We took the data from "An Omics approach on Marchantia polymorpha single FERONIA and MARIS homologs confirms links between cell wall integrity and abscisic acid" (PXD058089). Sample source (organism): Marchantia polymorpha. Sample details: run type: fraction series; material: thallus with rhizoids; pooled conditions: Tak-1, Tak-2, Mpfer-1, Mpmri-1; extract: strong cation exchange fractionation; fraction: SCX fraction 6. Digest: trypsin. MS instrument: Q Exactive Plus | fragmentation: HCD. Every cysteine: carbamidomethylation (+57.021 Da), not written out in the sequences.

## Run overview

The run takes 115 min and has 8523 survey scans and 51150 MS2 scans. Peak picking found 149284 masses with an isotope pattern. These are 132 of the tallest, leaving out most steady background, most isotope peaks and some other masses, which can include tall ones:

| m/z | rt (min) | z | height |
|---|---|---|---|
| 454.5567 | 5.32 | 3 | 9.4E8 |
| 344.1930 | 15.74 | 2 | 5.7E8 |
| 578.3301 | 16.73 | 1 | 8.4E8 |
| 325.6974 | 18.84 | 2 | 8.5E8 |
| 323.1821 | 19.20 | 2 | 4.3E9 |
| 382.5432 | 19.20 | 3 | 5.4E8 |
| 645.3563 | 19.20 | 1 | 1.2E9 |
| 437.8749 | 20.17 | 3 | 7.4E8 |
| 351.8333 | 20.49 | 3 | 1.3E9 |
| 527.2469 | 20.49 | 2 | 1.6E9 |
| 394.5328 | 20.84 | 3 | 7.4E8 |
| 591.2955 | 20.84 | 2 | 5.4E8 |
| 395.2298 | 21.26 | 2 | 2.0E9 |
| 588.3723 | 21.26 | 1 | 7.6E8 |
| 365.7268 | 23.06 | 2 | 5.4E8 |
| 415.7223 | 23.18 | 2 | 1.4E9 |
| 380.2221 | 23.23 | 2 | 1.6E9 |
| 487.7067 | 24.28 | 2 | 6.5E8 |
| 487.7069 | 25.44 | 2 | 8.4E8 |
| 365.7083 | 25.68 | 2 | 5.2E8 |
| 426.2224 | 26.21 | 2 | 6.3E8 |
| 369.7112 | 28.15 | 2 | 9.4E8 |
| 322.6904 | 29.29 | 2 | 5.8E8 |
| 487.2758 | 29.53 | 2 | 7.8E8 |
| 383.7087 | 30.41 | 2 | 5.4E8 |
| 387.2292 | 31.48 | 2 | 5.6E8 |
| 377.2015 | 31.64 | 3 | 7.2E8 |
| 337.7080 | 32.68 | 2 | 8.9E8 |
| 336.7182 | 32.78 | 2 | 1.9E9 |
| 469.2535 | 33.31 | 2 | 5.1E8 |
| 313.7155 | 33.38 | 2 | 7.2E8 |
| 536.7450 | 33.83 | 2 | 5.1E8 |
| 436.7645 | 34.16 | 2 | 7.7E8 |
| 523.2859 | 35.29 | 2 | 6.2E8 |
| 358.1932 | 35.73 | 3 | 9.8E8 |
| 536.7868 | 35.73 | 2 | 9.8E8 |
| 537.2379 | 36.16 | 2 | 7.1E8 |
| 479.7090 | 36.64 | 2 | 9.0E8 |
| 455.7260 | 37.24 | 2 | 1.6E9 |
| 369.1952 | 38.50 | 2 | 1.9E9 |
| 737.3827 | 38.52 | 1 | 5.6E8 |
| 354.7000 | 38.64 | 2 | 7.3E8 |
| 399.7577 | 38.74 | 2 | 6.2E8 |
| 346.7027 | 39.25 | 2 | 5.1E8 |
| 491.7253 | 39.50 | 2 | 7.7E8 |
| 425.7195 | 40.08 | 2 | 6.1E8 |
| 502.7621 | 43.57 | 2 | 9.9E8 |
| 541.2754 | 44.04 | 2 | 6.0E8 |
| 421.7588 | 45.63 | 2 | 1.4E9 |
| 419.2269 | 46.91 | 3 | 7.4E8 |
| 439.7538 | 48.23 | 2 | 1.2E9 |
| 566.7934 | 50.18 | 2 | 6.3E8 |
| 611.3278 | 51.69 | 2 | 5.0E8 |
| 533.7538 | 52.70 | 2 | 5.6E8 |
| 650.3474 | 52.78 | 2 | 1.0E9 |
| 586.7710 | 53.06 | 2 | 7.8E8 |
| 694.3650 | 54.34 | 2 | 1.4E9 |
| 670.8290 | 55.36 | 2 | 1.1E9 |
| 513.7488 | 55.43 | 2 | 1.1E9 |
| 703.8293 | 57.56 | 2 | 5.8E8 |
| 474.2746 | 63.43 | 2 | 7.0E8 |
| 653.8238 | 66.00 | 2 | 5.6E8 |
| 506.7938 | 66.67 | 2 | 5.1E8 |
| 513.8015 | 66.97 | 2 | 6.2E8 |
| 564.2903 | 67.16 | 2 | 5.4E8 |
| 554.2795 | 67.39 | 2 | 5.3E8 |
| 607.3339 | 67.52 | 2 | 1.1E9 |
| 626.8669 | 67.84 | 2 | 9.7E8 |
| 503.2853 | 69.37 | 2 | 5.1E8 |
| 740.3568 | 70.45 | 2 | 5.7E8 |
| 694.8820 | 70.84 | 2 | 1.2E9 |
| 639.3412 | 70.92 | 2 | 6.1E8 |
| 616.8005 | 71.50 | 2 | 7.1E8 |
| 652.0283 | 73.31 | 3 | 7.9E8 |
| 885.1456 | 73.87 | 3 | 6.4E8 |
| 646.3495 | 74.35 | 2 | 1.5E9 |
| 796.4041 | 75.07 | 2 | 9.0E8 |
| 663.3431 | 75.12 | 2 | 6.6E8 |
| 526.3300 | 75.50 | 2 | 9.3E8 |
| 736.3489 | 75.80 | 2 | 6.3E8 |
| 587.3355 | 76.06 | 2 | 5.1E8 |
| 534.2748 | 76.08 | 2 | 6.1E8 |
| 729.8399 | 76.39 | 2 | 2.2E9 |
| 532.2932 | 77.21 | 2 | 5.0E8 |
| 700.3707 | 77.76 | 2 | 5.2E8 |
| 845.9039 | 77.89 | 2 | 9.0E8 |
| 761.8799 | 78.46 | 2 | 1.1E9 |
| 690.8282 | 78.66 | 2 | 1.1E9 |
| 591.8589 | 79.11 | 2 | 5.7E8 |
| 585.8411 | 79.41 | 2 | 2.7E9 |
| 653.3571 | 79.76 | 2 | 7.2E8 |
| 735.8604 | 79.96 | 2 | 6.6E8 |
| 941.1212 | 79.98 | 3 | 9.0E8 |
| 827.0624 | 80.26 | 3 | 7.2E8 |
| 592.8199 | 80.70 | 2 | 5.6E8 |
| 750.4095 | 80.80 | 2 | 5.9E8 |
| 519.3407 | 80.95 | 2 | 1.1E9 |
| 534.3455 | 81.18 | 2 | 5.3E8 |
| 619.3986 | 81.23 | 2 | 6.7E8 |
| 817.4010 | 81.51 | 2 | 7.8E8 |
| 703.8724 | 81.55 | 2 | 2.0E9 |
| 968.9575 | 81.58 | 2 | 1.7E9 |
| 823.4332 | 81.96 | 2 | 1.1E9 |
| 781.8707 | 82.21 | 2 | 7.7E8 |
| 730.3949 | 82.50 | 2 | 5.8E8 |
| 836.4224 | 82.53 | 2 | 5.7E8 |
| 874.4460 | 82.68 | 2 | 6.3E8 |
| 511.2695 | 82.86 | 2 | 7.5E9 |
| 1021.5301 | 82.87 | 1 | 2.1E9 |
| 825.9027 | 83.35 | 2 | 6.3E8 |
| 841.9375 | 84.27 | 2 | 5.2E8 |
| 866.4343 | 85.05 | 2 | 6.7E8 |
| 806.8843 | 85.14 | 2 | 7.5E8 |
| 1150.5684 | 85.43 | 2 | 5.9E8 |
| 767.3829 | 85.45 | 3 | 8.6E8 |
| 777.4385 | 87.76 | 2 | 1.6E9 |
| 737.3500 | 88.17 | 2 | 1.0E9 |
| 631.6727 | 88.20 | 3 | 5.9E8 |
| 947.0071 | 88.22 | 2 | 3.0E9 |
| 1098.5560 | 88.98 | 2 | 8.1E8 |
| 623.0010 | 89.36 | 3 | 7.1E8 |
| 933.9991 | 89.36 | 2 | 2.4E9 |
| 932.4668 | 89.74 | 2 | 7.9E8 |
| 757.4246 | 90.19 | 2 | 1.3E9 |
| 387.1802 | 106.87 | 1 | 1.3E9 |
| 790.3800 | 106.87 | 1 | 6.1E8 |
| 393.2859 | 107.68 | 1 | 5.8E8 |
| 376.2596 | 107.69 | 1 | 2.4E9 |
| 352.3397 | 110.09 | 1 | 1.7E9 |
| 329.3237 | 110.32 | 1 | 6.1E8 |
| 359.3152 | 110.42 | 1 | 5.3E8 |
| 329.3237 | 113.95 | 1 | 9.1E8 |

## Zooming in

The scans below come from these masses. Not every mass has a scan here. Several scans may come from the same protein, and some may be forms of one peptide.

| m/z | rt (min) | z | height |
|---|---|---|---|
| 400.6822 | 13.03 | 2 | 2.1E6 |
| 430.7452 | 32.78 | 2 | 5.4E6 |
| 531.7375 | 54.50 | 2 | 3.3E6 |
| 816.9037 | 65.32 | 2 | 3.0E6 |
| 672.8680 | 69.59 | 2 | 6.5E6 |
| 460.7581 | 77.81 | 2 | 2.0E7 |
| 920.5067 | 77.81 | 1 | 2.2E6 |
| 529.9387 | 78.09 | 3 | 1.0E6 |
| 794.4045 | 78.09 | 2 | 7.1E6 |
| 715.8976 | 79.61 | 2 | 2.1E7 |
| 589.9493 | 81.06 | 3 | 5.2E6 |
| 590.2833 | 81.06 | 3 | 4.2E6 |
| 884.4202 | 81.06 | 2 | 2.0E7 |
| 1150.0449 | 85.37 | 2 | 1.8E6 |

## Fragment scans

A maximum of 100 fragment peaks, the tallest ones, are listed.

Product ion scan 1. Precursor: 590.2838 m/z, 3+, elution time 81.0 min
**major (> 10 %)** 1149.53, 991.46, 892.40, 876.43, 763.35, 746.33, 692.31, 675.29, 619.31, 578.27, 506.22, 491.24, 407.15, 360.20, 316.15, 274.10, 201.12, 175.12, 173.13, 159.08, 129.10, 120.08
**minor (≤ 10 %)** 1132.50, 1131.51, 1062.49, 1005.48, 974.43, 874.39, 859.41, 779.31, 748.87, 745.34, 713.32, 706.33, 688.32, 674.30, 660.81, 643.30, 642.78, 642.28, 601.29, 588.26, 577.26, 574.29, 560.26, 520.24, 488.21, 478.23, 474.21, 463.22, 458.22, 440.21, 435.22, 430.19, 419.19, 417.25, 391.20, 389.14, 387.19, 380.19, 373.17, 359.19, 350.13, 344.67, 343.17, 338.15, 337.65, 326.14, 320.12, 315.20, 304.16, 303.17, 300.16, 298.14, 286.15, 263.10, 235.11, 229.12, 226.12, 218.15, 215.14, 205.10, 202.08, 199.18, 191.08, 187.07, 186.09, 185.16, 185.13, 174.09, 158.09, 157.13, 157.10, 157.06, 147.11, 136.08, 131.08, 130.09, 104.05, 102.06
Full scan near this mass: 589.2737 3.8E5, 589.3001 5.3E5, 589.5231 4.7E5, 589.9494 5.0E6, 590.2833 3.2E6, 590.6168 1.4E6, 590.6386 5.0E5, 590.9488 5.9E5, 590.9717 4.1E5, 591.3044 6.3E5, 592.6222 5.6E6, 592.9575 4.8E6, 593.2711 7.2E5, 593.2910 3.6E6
Proposed peptide: ISDFGVSADLANSMGQR picked at isotope +1
Match confidence: near certain, 99%
What each peak is: 104.05 immonium M, 120.08 immonium F, 129.10 internal GV-CO, 131.08 internal SA-CO, 157.10 internal GV, 157.13 internal LA-CO, 158.09 y1-NH3, 159.08 internal SA, 173.13 a2, 174.09 internal NS-CO, 175.12 y1, 185.13 internal LA, 186.09 internal AN, 187.07 internal AD, 201.12 b2, 202.08 internal NS, 205.10 internal FG, 229.12 internal DL, 235.11 internal DF-CO, 263.10 internal DF, 274.10 internal SAD, 286.15 y2-NH3, 298.14 b3-H2O, 300.16 internal ADL, 303.17 y2, 304.16 internal FGV, 316.15 b3, 320.12 internal DFG, 337.65 y6-H2O++, 338.15 y6-NH3++, 343.17 y3-NH3, 350.13 internal SDF, 360.20 y3, 373.17 y7-H2O++, 387.19 internal SADL, 391.20 internal FGVS, 407.15 internal SDFG, 419.19 internal DFGV, 435.22 a4, 463.22 b4, 474.21 y4-NH3, 491.24 y4, 520.24 b5, 560.26 y5-H2O, 578.27 y5, 601.29 b6-H2O, 619.31 b6, 674.30 y6-H2O, 675.29 y6-NH3, 688.32 b7-H2O, 692.31 y6, 706.33 b7, 745.34 y7-H2O, 746.33 y7-NH3, 763.35 y7, 859.41 y8-NH3, 874.39 b9-H2O, 876.43 y8, 892.40 b9, 974.43 y9-NH3, 991.46 y9, 1005.48 b10, 1062.49 y10, 1132.50 y11-NH3, 1149.53 y11

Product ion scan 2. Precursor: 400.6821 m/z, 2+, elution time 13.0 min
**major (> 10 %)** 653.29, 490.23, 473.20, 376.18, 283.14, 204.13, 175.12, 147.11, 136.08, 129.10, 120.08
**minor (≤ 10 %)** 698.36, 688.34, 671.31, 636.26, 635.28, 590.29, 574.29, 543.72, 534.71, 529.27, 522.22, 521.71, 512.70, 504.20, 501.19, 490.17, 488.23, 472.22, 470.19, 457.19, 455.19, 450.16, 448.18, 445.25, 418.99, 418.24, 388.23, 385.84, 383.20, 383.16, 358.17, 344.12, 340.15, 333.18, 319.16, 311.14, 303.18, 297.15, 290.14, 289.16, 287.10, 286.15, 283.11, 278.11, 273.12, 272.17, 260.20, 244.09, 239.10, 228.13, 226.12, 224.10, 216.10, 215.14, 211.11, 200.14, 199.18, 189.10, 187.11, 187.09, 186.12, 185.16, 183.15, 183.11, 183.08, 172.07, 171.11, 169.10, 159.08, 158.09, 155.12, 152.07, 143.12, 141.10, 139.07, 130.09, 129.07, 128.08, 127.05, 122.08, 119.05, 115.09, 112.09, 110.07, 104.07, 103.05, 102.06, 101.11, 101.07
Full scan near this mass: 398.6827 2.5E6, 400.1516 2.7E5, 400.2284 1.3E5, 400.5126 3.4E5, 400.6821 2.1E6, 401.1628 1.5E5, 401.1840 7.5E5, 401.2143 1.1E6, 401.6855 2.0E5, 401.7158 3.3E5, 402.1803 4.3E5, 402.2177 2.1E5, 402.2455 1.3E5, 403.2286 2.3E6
Proposed peptide: FYNGDGK
Match confidence: near certain, 99%
What each peak is: 101.11 immonium K, 120.08 immonium F, 129.10 y1-H2O, 130.09 y1-NH3, 136.08 immonium Y, 147.11 y1, 172.07 internal NG, 186.12 y2-H2O, 187.11 y2-NH3, 204.13 y2, 278.11 internal YN, 283.14 a2, 287.10 internal NGD, 311.14 b2, 319.16 y3, 344.12 internal NGDG, 358.17 y4-H2O, 376.18 y4, 450.16 internal YNGD, 472.22 y5-H2O, 473.20 y5-NH3, 490.23 y5, 635.28 y6-H2O, 636.26 y6-NH3, 653.29 y6

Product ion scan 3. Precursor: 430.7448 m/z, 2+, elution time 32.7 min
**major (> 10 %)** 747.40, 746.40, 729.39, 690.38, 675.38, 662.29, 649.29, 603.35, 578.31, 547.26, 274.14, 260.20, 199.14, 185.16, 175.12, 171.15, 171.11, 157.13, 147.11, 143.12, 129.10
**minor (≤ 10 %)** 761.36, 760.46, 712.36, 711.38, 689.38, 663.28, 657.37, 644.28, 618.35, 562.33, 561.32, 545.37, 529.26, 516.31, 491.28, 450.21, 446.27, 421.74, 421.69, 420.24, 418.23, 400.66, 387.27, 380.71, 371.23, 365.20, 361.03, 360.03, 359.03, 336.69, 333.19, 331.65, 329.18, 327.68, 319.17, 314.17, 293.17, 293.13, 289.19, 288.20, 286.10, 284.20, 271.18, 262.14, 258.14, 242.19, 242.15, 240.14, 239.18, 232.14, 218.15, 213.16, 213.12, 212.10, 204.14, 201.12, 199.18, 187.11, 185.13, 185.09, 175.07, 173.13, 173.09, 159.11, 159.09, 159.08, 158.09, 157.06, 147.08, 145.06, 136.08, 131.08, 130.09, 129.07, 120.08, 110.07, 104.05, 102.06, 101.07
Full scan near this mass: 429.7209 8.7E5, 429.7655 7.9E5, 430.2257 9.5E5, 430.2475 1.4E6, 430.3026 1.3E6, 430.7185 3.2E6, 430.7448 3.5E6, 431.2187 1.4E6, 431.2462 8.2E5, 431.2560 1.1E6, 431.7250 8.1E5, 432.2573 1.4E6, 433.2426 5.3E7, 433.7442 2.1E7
Proposed peptide: IGSSEVLR
Match confidence: near certain, 99%
What each peak is: 102.06 immonium E, 143.12 a2, 158.09 y1-NH3, 171.11 b2, 175.12 y1, 240.14 b3-H2O, 258.14 b3, 271.18 y2-NH3, 288.20 y2, 293.17 y5-H2O++, 336.69 y6-H2O++, 365.20 y7-H2O++, 387.27 y3, 421.74 parent-H2O++, 516.31 y4, 603.35 y5, 690.38 y6, 729.39 y7-H2O, 747.40 y7
Likely also present: VVDPMSGR, charge 2, m/z 430.72; its peaks: 199.14 b2, 232.14 y2, 314.17 b3, 319.17 y3, 450.21 y4, 547.26 y5, 662.29 y6, 761.36 y7

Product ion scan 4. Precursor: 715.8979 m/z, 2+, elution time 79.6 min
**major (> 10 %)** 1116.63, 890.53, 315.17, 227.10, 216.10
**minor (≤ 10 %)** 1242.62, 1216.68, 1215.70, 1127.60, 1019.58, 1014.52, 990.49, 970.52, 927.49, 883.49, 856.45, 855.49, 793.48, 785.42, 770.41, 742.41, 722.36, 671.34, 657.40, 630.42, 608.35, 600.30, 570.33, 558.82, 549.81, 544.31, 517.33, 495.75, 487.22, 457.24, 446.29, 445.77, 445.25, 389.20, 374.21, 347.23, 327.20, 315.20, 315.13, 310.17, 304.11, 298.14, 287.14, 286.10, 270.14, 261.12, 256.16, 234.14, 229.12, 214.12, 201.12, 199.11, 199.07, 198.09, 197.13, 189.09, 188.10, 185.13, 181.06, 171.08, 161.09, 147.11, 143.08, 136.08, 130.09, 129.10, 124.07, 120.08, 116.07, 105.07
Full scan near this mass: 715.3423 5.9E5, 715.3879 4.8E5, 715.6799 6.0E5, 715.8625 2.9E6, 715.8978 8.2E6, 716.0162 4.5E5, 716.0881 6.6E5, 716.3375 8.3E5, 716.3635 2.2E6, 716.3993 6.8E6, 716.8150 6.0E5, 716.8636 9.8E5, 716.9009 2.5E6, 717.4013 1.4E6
Proposed peptide: SQVPEPYLAVISK
Match confidence: near certain, 99%
What each peak is: 129.10 y1-H2O, 130.09 y1-NH3, 136.08 immonium Y, 147.11 y1, 185.13 internal LA, 188.10 a2, 197.13 internal VP, 198.09 b2-H2O, 199.07 b2-NH3, 199.11 internal PE-CO, 201.12 internal IS, 216.10 b2, 227.10 internal PE, 234.14 y2, 261.12 internal PY, 298.14 b3-NH3, 315.17 b3, 347.23 y3, 374.21 internal PYL, 445.25 internal PYLA, 445.77 y8++, 446.29 y4, 487.22 internal PEPY, 517.33 y5, 544.31 internal PYLAV, 549.81 y10-H2O++, 558.82 y10++, 600.30 internal PEPYL, 608.35 y11++, 630.42 y6, 657.40 internal PYLAVI, 671.34 internal PEPYLA, 793.48 y7, 890.53 y8, 1019.58 y9, 1116.63 y10, 1215.70 y11

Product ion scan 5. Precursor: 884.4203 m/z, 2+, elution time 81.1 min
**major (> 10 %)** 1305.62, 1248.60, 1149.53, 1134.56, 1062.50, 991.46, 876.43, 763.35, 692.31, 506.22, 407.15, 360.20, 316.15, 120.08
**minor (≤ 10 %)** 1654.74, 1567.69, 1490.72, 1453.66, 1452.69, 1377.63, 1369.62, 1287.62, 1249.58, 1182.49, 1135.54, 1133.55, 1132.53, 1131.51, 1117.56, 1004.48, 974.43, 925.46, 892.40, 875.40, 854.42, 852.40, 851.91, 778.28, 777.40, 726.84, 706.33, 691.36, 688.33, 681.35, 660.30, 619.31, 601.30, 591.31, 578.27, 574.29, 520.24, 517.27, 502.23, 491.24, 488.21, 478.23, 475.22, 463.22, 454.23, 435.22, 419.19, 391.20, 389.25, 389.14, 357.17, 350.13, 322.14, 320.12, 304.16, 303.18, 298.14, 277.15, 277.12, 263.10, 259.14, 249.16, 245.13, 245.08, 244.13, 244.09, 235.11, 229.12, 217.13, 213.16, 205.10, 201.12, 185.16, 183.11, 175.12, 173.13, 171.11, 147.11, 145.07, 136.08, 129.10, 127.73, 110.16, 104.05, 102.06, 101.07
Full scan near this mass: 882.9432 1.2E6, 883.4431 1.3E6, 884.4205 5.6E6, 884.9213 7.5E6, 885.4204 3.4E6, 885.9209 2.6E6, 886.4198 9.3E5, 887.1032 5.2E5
Proposed peptide: ISDFGVSADLANSMGQR
Match confidence: near certain, 99%
What each peak is: 101.07 immonium Q, 104.05 immonium M, 120.08 immonium F, 173.13 a2, 175.12 y1, 183.11 b2-H2O, 201.12 b2, 205.10 internal FG, 229.12 internal DL, 235.11 internal DF-CO, 244.13 internal GVS, 263.10 internal DF, 298.14 b3-H2O, 303.18 y2, 304.16 internal FGV, 316.15 b3, 320.12 internal DFG, 350.13 internal SDF, 360.20 y3, 391.20 internal FGVS, 407.15 internal SDFG, 419.19 internal DFGV, 435.22 a4, 463.22 b4, 491.24 y4, 502.23 b5-H2O, 520.24 b5, 578.27 y5, 591.31 a6, 601.30 b6-H2O, 619.31 b6, 688.33 b7-H2O, 692.31 y6, 706.33 b7, 726.84 y14++, 763.35 y7, 876.43 y8, 892.40 b9, 974.43 y9-NH3, 991.46 y9, 1062.50 y10, 1131.51 y11-H2O, 1149.53 y11, 1248.60 y12, 1287.62 y13-H2O, 1305.62 y13, 1452.69 y14, 1654.74 y16

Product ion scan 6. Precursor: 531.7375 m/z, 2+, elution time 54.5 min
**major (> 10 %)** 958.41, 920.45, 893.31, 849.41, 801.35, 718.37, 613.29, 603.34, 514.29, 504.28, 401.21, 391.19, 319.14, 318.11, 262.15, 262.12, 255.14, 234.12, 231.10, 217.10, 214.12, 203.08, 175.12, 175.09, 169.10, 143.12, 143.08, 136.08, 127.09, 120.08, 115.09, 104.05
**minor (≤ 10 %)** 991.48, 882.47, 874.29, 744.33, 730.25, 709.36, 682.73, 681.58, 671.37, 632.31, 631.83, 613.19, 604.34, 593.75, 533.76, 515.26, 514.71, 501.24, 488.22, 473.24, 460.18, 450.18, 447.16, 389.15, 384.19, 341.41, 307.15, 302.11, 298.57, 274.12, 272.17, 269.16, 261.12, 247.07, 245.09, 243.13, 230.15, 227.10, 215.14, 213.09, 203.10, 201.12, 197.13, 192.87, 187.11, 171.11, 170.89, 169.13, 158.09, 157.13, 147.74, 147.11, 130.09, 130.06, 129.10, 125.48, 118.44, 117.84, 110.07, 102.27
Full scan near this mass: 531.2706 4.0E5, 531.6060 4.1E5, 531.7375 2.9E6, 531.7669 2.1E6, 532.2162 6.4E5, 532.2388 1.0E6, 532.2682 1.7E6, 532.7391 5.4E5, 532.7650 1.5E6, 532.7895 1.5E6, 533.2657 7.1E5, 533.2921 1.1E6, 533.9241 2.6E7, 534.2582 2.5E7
Proposed peptide: NFGMPDPER
Match confidence: near certain, 99%
What each peak is: 104.05 immonium M, 120.08 immonium F, 158.09 y1-NH3, 175.12 y1, 234.12 a2, 245.09 b2-NH3, 262.12 b2, 302.11 b3-NH3, 307.15 y5++, 319.14 b3, 384.19 y3-NH3, 401.21 y3, 450.18 b4, 613.29 y5, 744.33 y6, 801.35 y7

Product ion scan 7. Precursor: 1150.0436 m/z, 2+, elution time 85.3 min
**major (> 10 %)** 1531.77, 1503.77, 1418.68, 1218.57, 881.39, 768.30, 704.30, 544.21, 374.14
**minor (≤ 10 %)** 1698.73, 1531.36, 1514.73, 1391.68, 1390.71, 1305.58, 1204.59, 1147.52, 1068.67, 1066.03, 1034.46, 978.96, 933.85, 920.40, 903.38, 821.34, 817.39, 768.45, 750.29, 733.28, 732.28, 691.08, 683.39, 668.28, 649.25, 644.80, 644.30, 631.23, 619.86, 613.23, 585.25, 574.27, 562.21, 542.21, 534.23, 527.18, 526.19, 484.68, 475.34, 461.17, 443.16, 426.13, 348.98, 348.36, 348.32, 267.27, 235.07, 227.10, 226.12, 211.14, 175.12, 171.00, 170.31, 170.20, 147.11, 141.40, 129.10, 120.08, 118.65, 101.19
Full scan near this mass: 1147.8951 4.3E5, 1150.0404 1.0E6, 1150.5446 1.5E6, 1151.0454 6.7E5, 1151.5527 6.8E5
Proposed peptide: RYENEEVNLASLIPEM(ox)STST
Match confidence: very likely, 90%
What each peak is: 211.14 internal IP, 227.10 internal PE, 235.07 internal M(ox)S, 374.14 internal PEM(ox), 461.17 internal PEM(ox)S, 542.21 y5, 562.21 internal PEM(ox)ST, 644.30 b11-H2O++, 644.80 b11-NH3++, 649.25 internal PEM(ox)STS, 704.30 y7-CH4SO, 750.29 y7-H2O, 768.30 y7, 817.39 y8-CH4SO, 821.34 b6, 881.39 y8, 903.38 b7-NH3, 920.40 b7, 1034.46 b8, 1147.52 b9, 1218.57 b10, 1305.58 b11, 1418.68 b12, 1503.77 a13, 1514.73 b13-NH3, 1531.77 b13

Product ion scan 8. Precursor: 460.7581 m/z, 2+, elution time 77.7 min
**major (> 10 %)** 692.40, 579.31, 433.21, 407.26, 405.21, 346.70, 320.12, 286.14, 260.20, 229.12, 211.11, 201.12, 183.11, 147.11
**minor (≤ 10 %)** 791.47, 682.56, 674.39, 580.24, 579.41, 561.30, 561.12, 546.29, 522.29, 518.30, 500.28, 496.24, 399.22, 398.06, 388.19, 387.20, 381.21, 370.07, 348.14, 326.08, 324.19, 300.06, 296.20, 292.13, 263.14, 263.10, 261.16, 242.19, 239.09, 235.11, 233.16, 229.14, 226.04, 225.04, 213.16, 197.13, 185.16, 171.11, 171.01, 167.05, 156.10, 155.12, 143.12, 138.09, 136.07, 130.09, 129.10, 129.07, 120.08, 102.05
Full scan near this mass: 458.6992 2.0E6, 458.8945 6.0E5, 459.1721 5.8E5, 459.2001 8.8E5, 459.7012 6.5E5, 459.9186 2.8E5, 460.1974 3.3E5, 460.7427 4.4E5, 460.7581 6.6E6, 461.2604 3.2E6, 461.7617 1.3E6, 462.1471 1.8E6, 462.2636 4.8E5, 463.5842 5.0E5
Proposed peptide: EVLGDFLK
Match confidence: near certain, 99%
What each peak is: 102.05 a1, 120.08 immonium F, 129.10 y1-H2O, 130.09 y1-NH3, 143.12 internal LG-CO, 147.11 y1, 171.11 internal LG, 185.16 internal VL-CO, 201.12 a2, 211.11 b2-H2O, 213.16 internal VL, 229.12 b2, 233.16 internal FL-CO, 235.11 internal DF-CO, 242.19 y2-H2O, 260.20 y2, 261.16 internal FL, 263.10 internal DF, 286.14 internal LGD, 320.12 internal GDF, 324.19 b3-H2O, 346.70 y6++, 381.21 b4-H2O, 399.22 b4, 407.26 y3, 433.21 internal LGDF, 496.24 b5-H2O, 522.29 y4, 561.30 y5-H2O, 579.31 y5, 674.39 y6-H2O, 692.40 y6, 791.47 y7

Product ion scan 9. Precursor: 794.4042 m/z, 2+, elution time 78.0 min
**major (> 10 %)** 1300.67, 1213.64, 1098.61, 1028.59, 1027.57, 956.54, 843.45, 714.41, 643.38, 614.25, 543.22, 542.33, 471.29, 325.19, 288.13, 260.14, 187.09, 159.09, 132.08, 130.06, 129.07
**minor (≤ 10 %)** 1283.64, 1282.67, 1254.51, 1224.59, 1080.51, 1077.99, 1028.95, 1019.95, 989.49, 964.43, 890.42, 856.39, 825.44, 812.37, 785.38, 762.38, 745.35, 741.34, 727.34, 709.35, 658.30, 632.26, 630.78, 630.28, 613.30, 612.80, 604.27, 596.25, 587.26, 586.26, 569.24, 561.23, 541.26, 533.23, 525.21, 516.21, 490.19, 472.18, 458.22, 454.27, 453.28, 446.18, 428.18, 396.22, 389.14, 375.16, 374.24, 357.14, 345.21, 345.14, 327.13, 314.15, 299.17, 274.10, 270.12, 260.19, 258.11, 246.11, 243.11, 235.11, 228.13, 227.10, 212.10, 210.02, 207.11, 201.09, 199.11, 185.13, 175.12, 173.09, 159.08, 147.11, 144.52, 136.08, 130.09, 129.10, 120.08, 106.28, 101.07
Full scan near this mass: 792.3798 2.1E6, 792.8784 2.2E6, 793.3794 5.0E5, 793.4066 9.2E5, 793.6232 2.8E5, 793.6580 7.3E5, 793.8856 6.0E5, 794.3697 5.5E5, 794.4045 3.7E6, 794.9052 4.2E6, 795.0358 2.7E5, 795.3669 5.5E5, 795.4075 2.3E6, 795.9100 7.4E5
Proposed peptide: TWSDAALEATAPNLK
Match confidence: near certain, 99%
What each peak is: 129.10 y1-H2O, 130.09 y1-NH3, 147.11 y1, 159.09 immonium W, 173.09 internal AT, 185.13 internal AL, 201.09 internal EA, 212.10 internal PN, 228.13 internal NL, 258.11 internal DAA, 260.14 a2, 260.19 y2, 270.12 b2-H2O, 274.10 internal SDA, 288.13 b2, 325.19 internal PNL, 345.14 internal SDAA, 374.24 y3, 375.16 b3, 389.14 internal WSD, 396.22 internal APNL, 453.28 y4-H2O, 454.27 y4-NH3, 471.29 y4, 472.18 b4-H2O, 490.19 b4, 533.23 a5, 542.33 y5, 543.22 b5-H2O, 561.23 b5, 604.27 a6, 614.25 b6-H2O, 632.26 b6, 643.38 y6, 714.41 y7, 727.34 b7-H2O, 745.35 b7, 825.44 y8-H2O, 843.45 y8, 956.54 y9, 1027.57 y10, 1098.61 y11, 1213.64 y12, 1282.67 y13-H2O, 1283.64 y13-NH3, 1300.67 y13

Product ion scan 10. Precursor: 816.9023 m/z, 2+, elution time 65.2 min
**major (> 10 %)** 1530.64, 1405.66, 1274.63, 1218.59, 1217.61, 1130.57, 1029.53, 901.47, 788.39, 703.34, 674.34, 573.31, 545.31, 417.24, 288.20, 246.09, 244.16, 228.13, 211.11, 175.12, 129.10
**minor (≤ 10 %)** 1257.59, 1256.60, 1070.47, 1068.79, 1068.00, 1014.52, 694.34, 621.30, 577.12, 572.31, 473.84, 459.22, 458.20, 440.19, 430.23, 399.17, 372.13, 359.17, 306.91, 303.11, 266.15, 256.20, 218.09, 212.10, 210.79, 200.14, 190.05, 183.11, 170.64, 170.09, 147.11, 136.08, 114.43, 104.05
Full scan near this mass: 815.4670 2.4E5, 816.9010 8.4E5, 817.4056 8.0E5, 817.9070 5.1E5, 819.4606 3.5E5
Proposed peptide: LNMGSTQLNEQELR
Match confidence: near certain, 99%
What each peak is: 104.05 immonium M, 175.12 y1, 200.14 a2, 211.11 b2-NH3, 218.09 internal NM-CO, 228.13 b2, 246.09 internal NM, 288.20 y2, 303.11 internal NMG, 359.17 b3, 399.17 b4-NH3, 417.24 y3, 430.23 internal STQL, 545.31 y4, 674.34 y5, 703.34 y12++, 788.39 y6, 901.47 y7, 1029.53 y8, 1130.57 y9, 1217.61 y10, 1274.63 y11, 1405.66 y12

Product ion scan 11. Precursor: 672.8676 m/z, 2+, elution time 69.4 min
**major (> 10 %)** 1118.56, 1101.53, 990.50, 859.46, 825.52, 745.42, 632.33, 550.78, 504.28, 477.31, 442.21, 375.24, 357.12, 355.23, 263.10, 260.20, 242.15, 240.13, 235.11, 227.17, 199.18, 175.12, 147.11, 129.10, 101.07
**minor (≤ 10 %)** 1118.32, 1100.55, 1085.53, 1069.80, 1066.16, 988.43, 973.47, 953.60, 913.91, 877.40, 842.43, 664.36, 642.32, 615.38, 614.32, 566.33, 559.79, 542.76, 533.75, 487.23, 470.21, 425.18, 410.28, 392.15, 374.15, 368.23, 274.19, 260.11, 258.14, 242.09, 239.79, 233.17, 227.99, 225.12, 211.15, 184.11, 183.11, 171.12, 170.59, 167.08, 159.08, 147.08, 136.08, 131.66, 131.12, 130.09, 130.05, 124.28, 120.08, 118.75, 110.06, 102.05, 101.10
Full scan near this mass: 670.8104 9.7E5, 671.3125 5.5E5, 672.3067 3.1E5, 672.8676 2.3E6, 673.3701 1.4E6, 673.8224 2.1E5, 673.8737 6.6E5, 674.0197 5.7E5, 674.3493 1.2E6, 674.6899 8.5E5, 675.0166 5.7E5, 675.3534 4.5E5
Proposed peptide: IIQMNIQETVR
Match confidence: near certain, 99%
What each peak is: 101.07 immonium Q, 102.05 immonium E, 175.12 y1, 199.18 a2, 227.17 b2, 242.15 internal IQ, 260.11 internal QM, 274.19 y2, 355.23 b3, 374.15 internal QMN, 375.24 y3, 487.23 internal IQMN, 504.28 y4, 550.78 y9-H2O++, 559.79 y9++, 632.33 y5, 664.36 parent-NH3++, 745.42 y6, 842.43 y7-NH3, 859.46 y7, 973.47 y8-NH3, 990.50 y8, 1100.55 y9-H2O, 1101.53 y9-NH3, 1118.56 y9

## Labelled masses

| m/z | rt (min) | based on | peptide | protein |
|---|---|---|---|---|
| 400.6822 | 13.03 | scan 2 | FYNGDGK | CYTH domain-containing protein (A0A176WD54) |
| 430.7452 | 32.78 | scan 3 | IGSSEVLR | Xylulose kinase (A0A176VX18) |
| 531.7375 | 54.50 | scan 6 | NFGMPDPER | Xylulose kinase (A0A176VX18) |
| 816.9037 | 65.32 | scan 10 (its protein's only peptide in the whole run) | LNMGSTQLNEQELR | GmrSD restriction endonucleases N-terminal domain-containing protein (A0A176WQT5) (rests on one peptide) |
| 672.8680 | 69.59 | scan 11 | IIQMNIQETVR | mitogen-activated protein kinase kinase (A0A2R6XGK1) |
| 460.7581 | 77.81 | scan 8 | EVLGDFLK | CYTH domain-containing protein (A0A176WD54) |
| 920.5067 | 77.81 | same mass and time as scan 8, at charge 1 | EVLGDFLK | CYTH domain-containing protein (A0A176WD54) |
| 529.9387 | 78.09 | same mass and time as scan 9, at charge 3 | TWSDAALEATAPNLK | Xylulose kinase (A0A176VX18) |
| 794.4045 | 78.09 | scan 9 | TWSDAALEATAPNLK | Xylulose kinase (A0A176VX18) |
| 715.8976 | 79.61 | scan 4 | SQVPEPYLAVISK | mitogen-activated protein kinase kinase (A0A2R6XGK1) |
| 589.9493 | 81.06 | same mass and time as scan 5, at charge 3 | ISDFGVSADLANSMGQR | mitogen-activated protein kinase kinase (A0A2R6XGK1) |
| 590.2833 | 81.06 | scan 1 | ISDFGVSADLANSMGQR picked at isotope +1 | mitogen-activated protein kinase kinase (A0A2R6XGK1) |
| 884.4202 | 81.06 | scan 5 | ISDFGVSADLANSMGQR | mitogen-activated protein kinase kinase (A0A2R6XGK1) |
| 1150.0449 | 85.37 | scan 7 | RYENEEVNLASLIPEM(ox)STST | mitogen-activated protein kinase kinase (A0A2R6XGK1) |

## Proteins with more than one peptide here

- Scans 1, 4, 5, 7 and 11: 4 peptides of mitogen-activated protein kinase kinase (MARPO_0015s0047, A0A2R6XGK1). These scans cover residues 96-106, 156-168, 203-219 and 327-346 of its 346 residues.
- Scans 2 and 8: 2 peptides of CYTH domain-containing protein (AXG93_2615s1090, A0A176WD54). These scans cover residues 106-112 and 219-226 of its 249 residues.
- Scans 3, 6 and 9: 3 peptides of Xylulose kinase (AXG93_3545s1070, A0A176VX18). These scans cover residues 106-113, 228-242 and 433-441 of its 553 residues.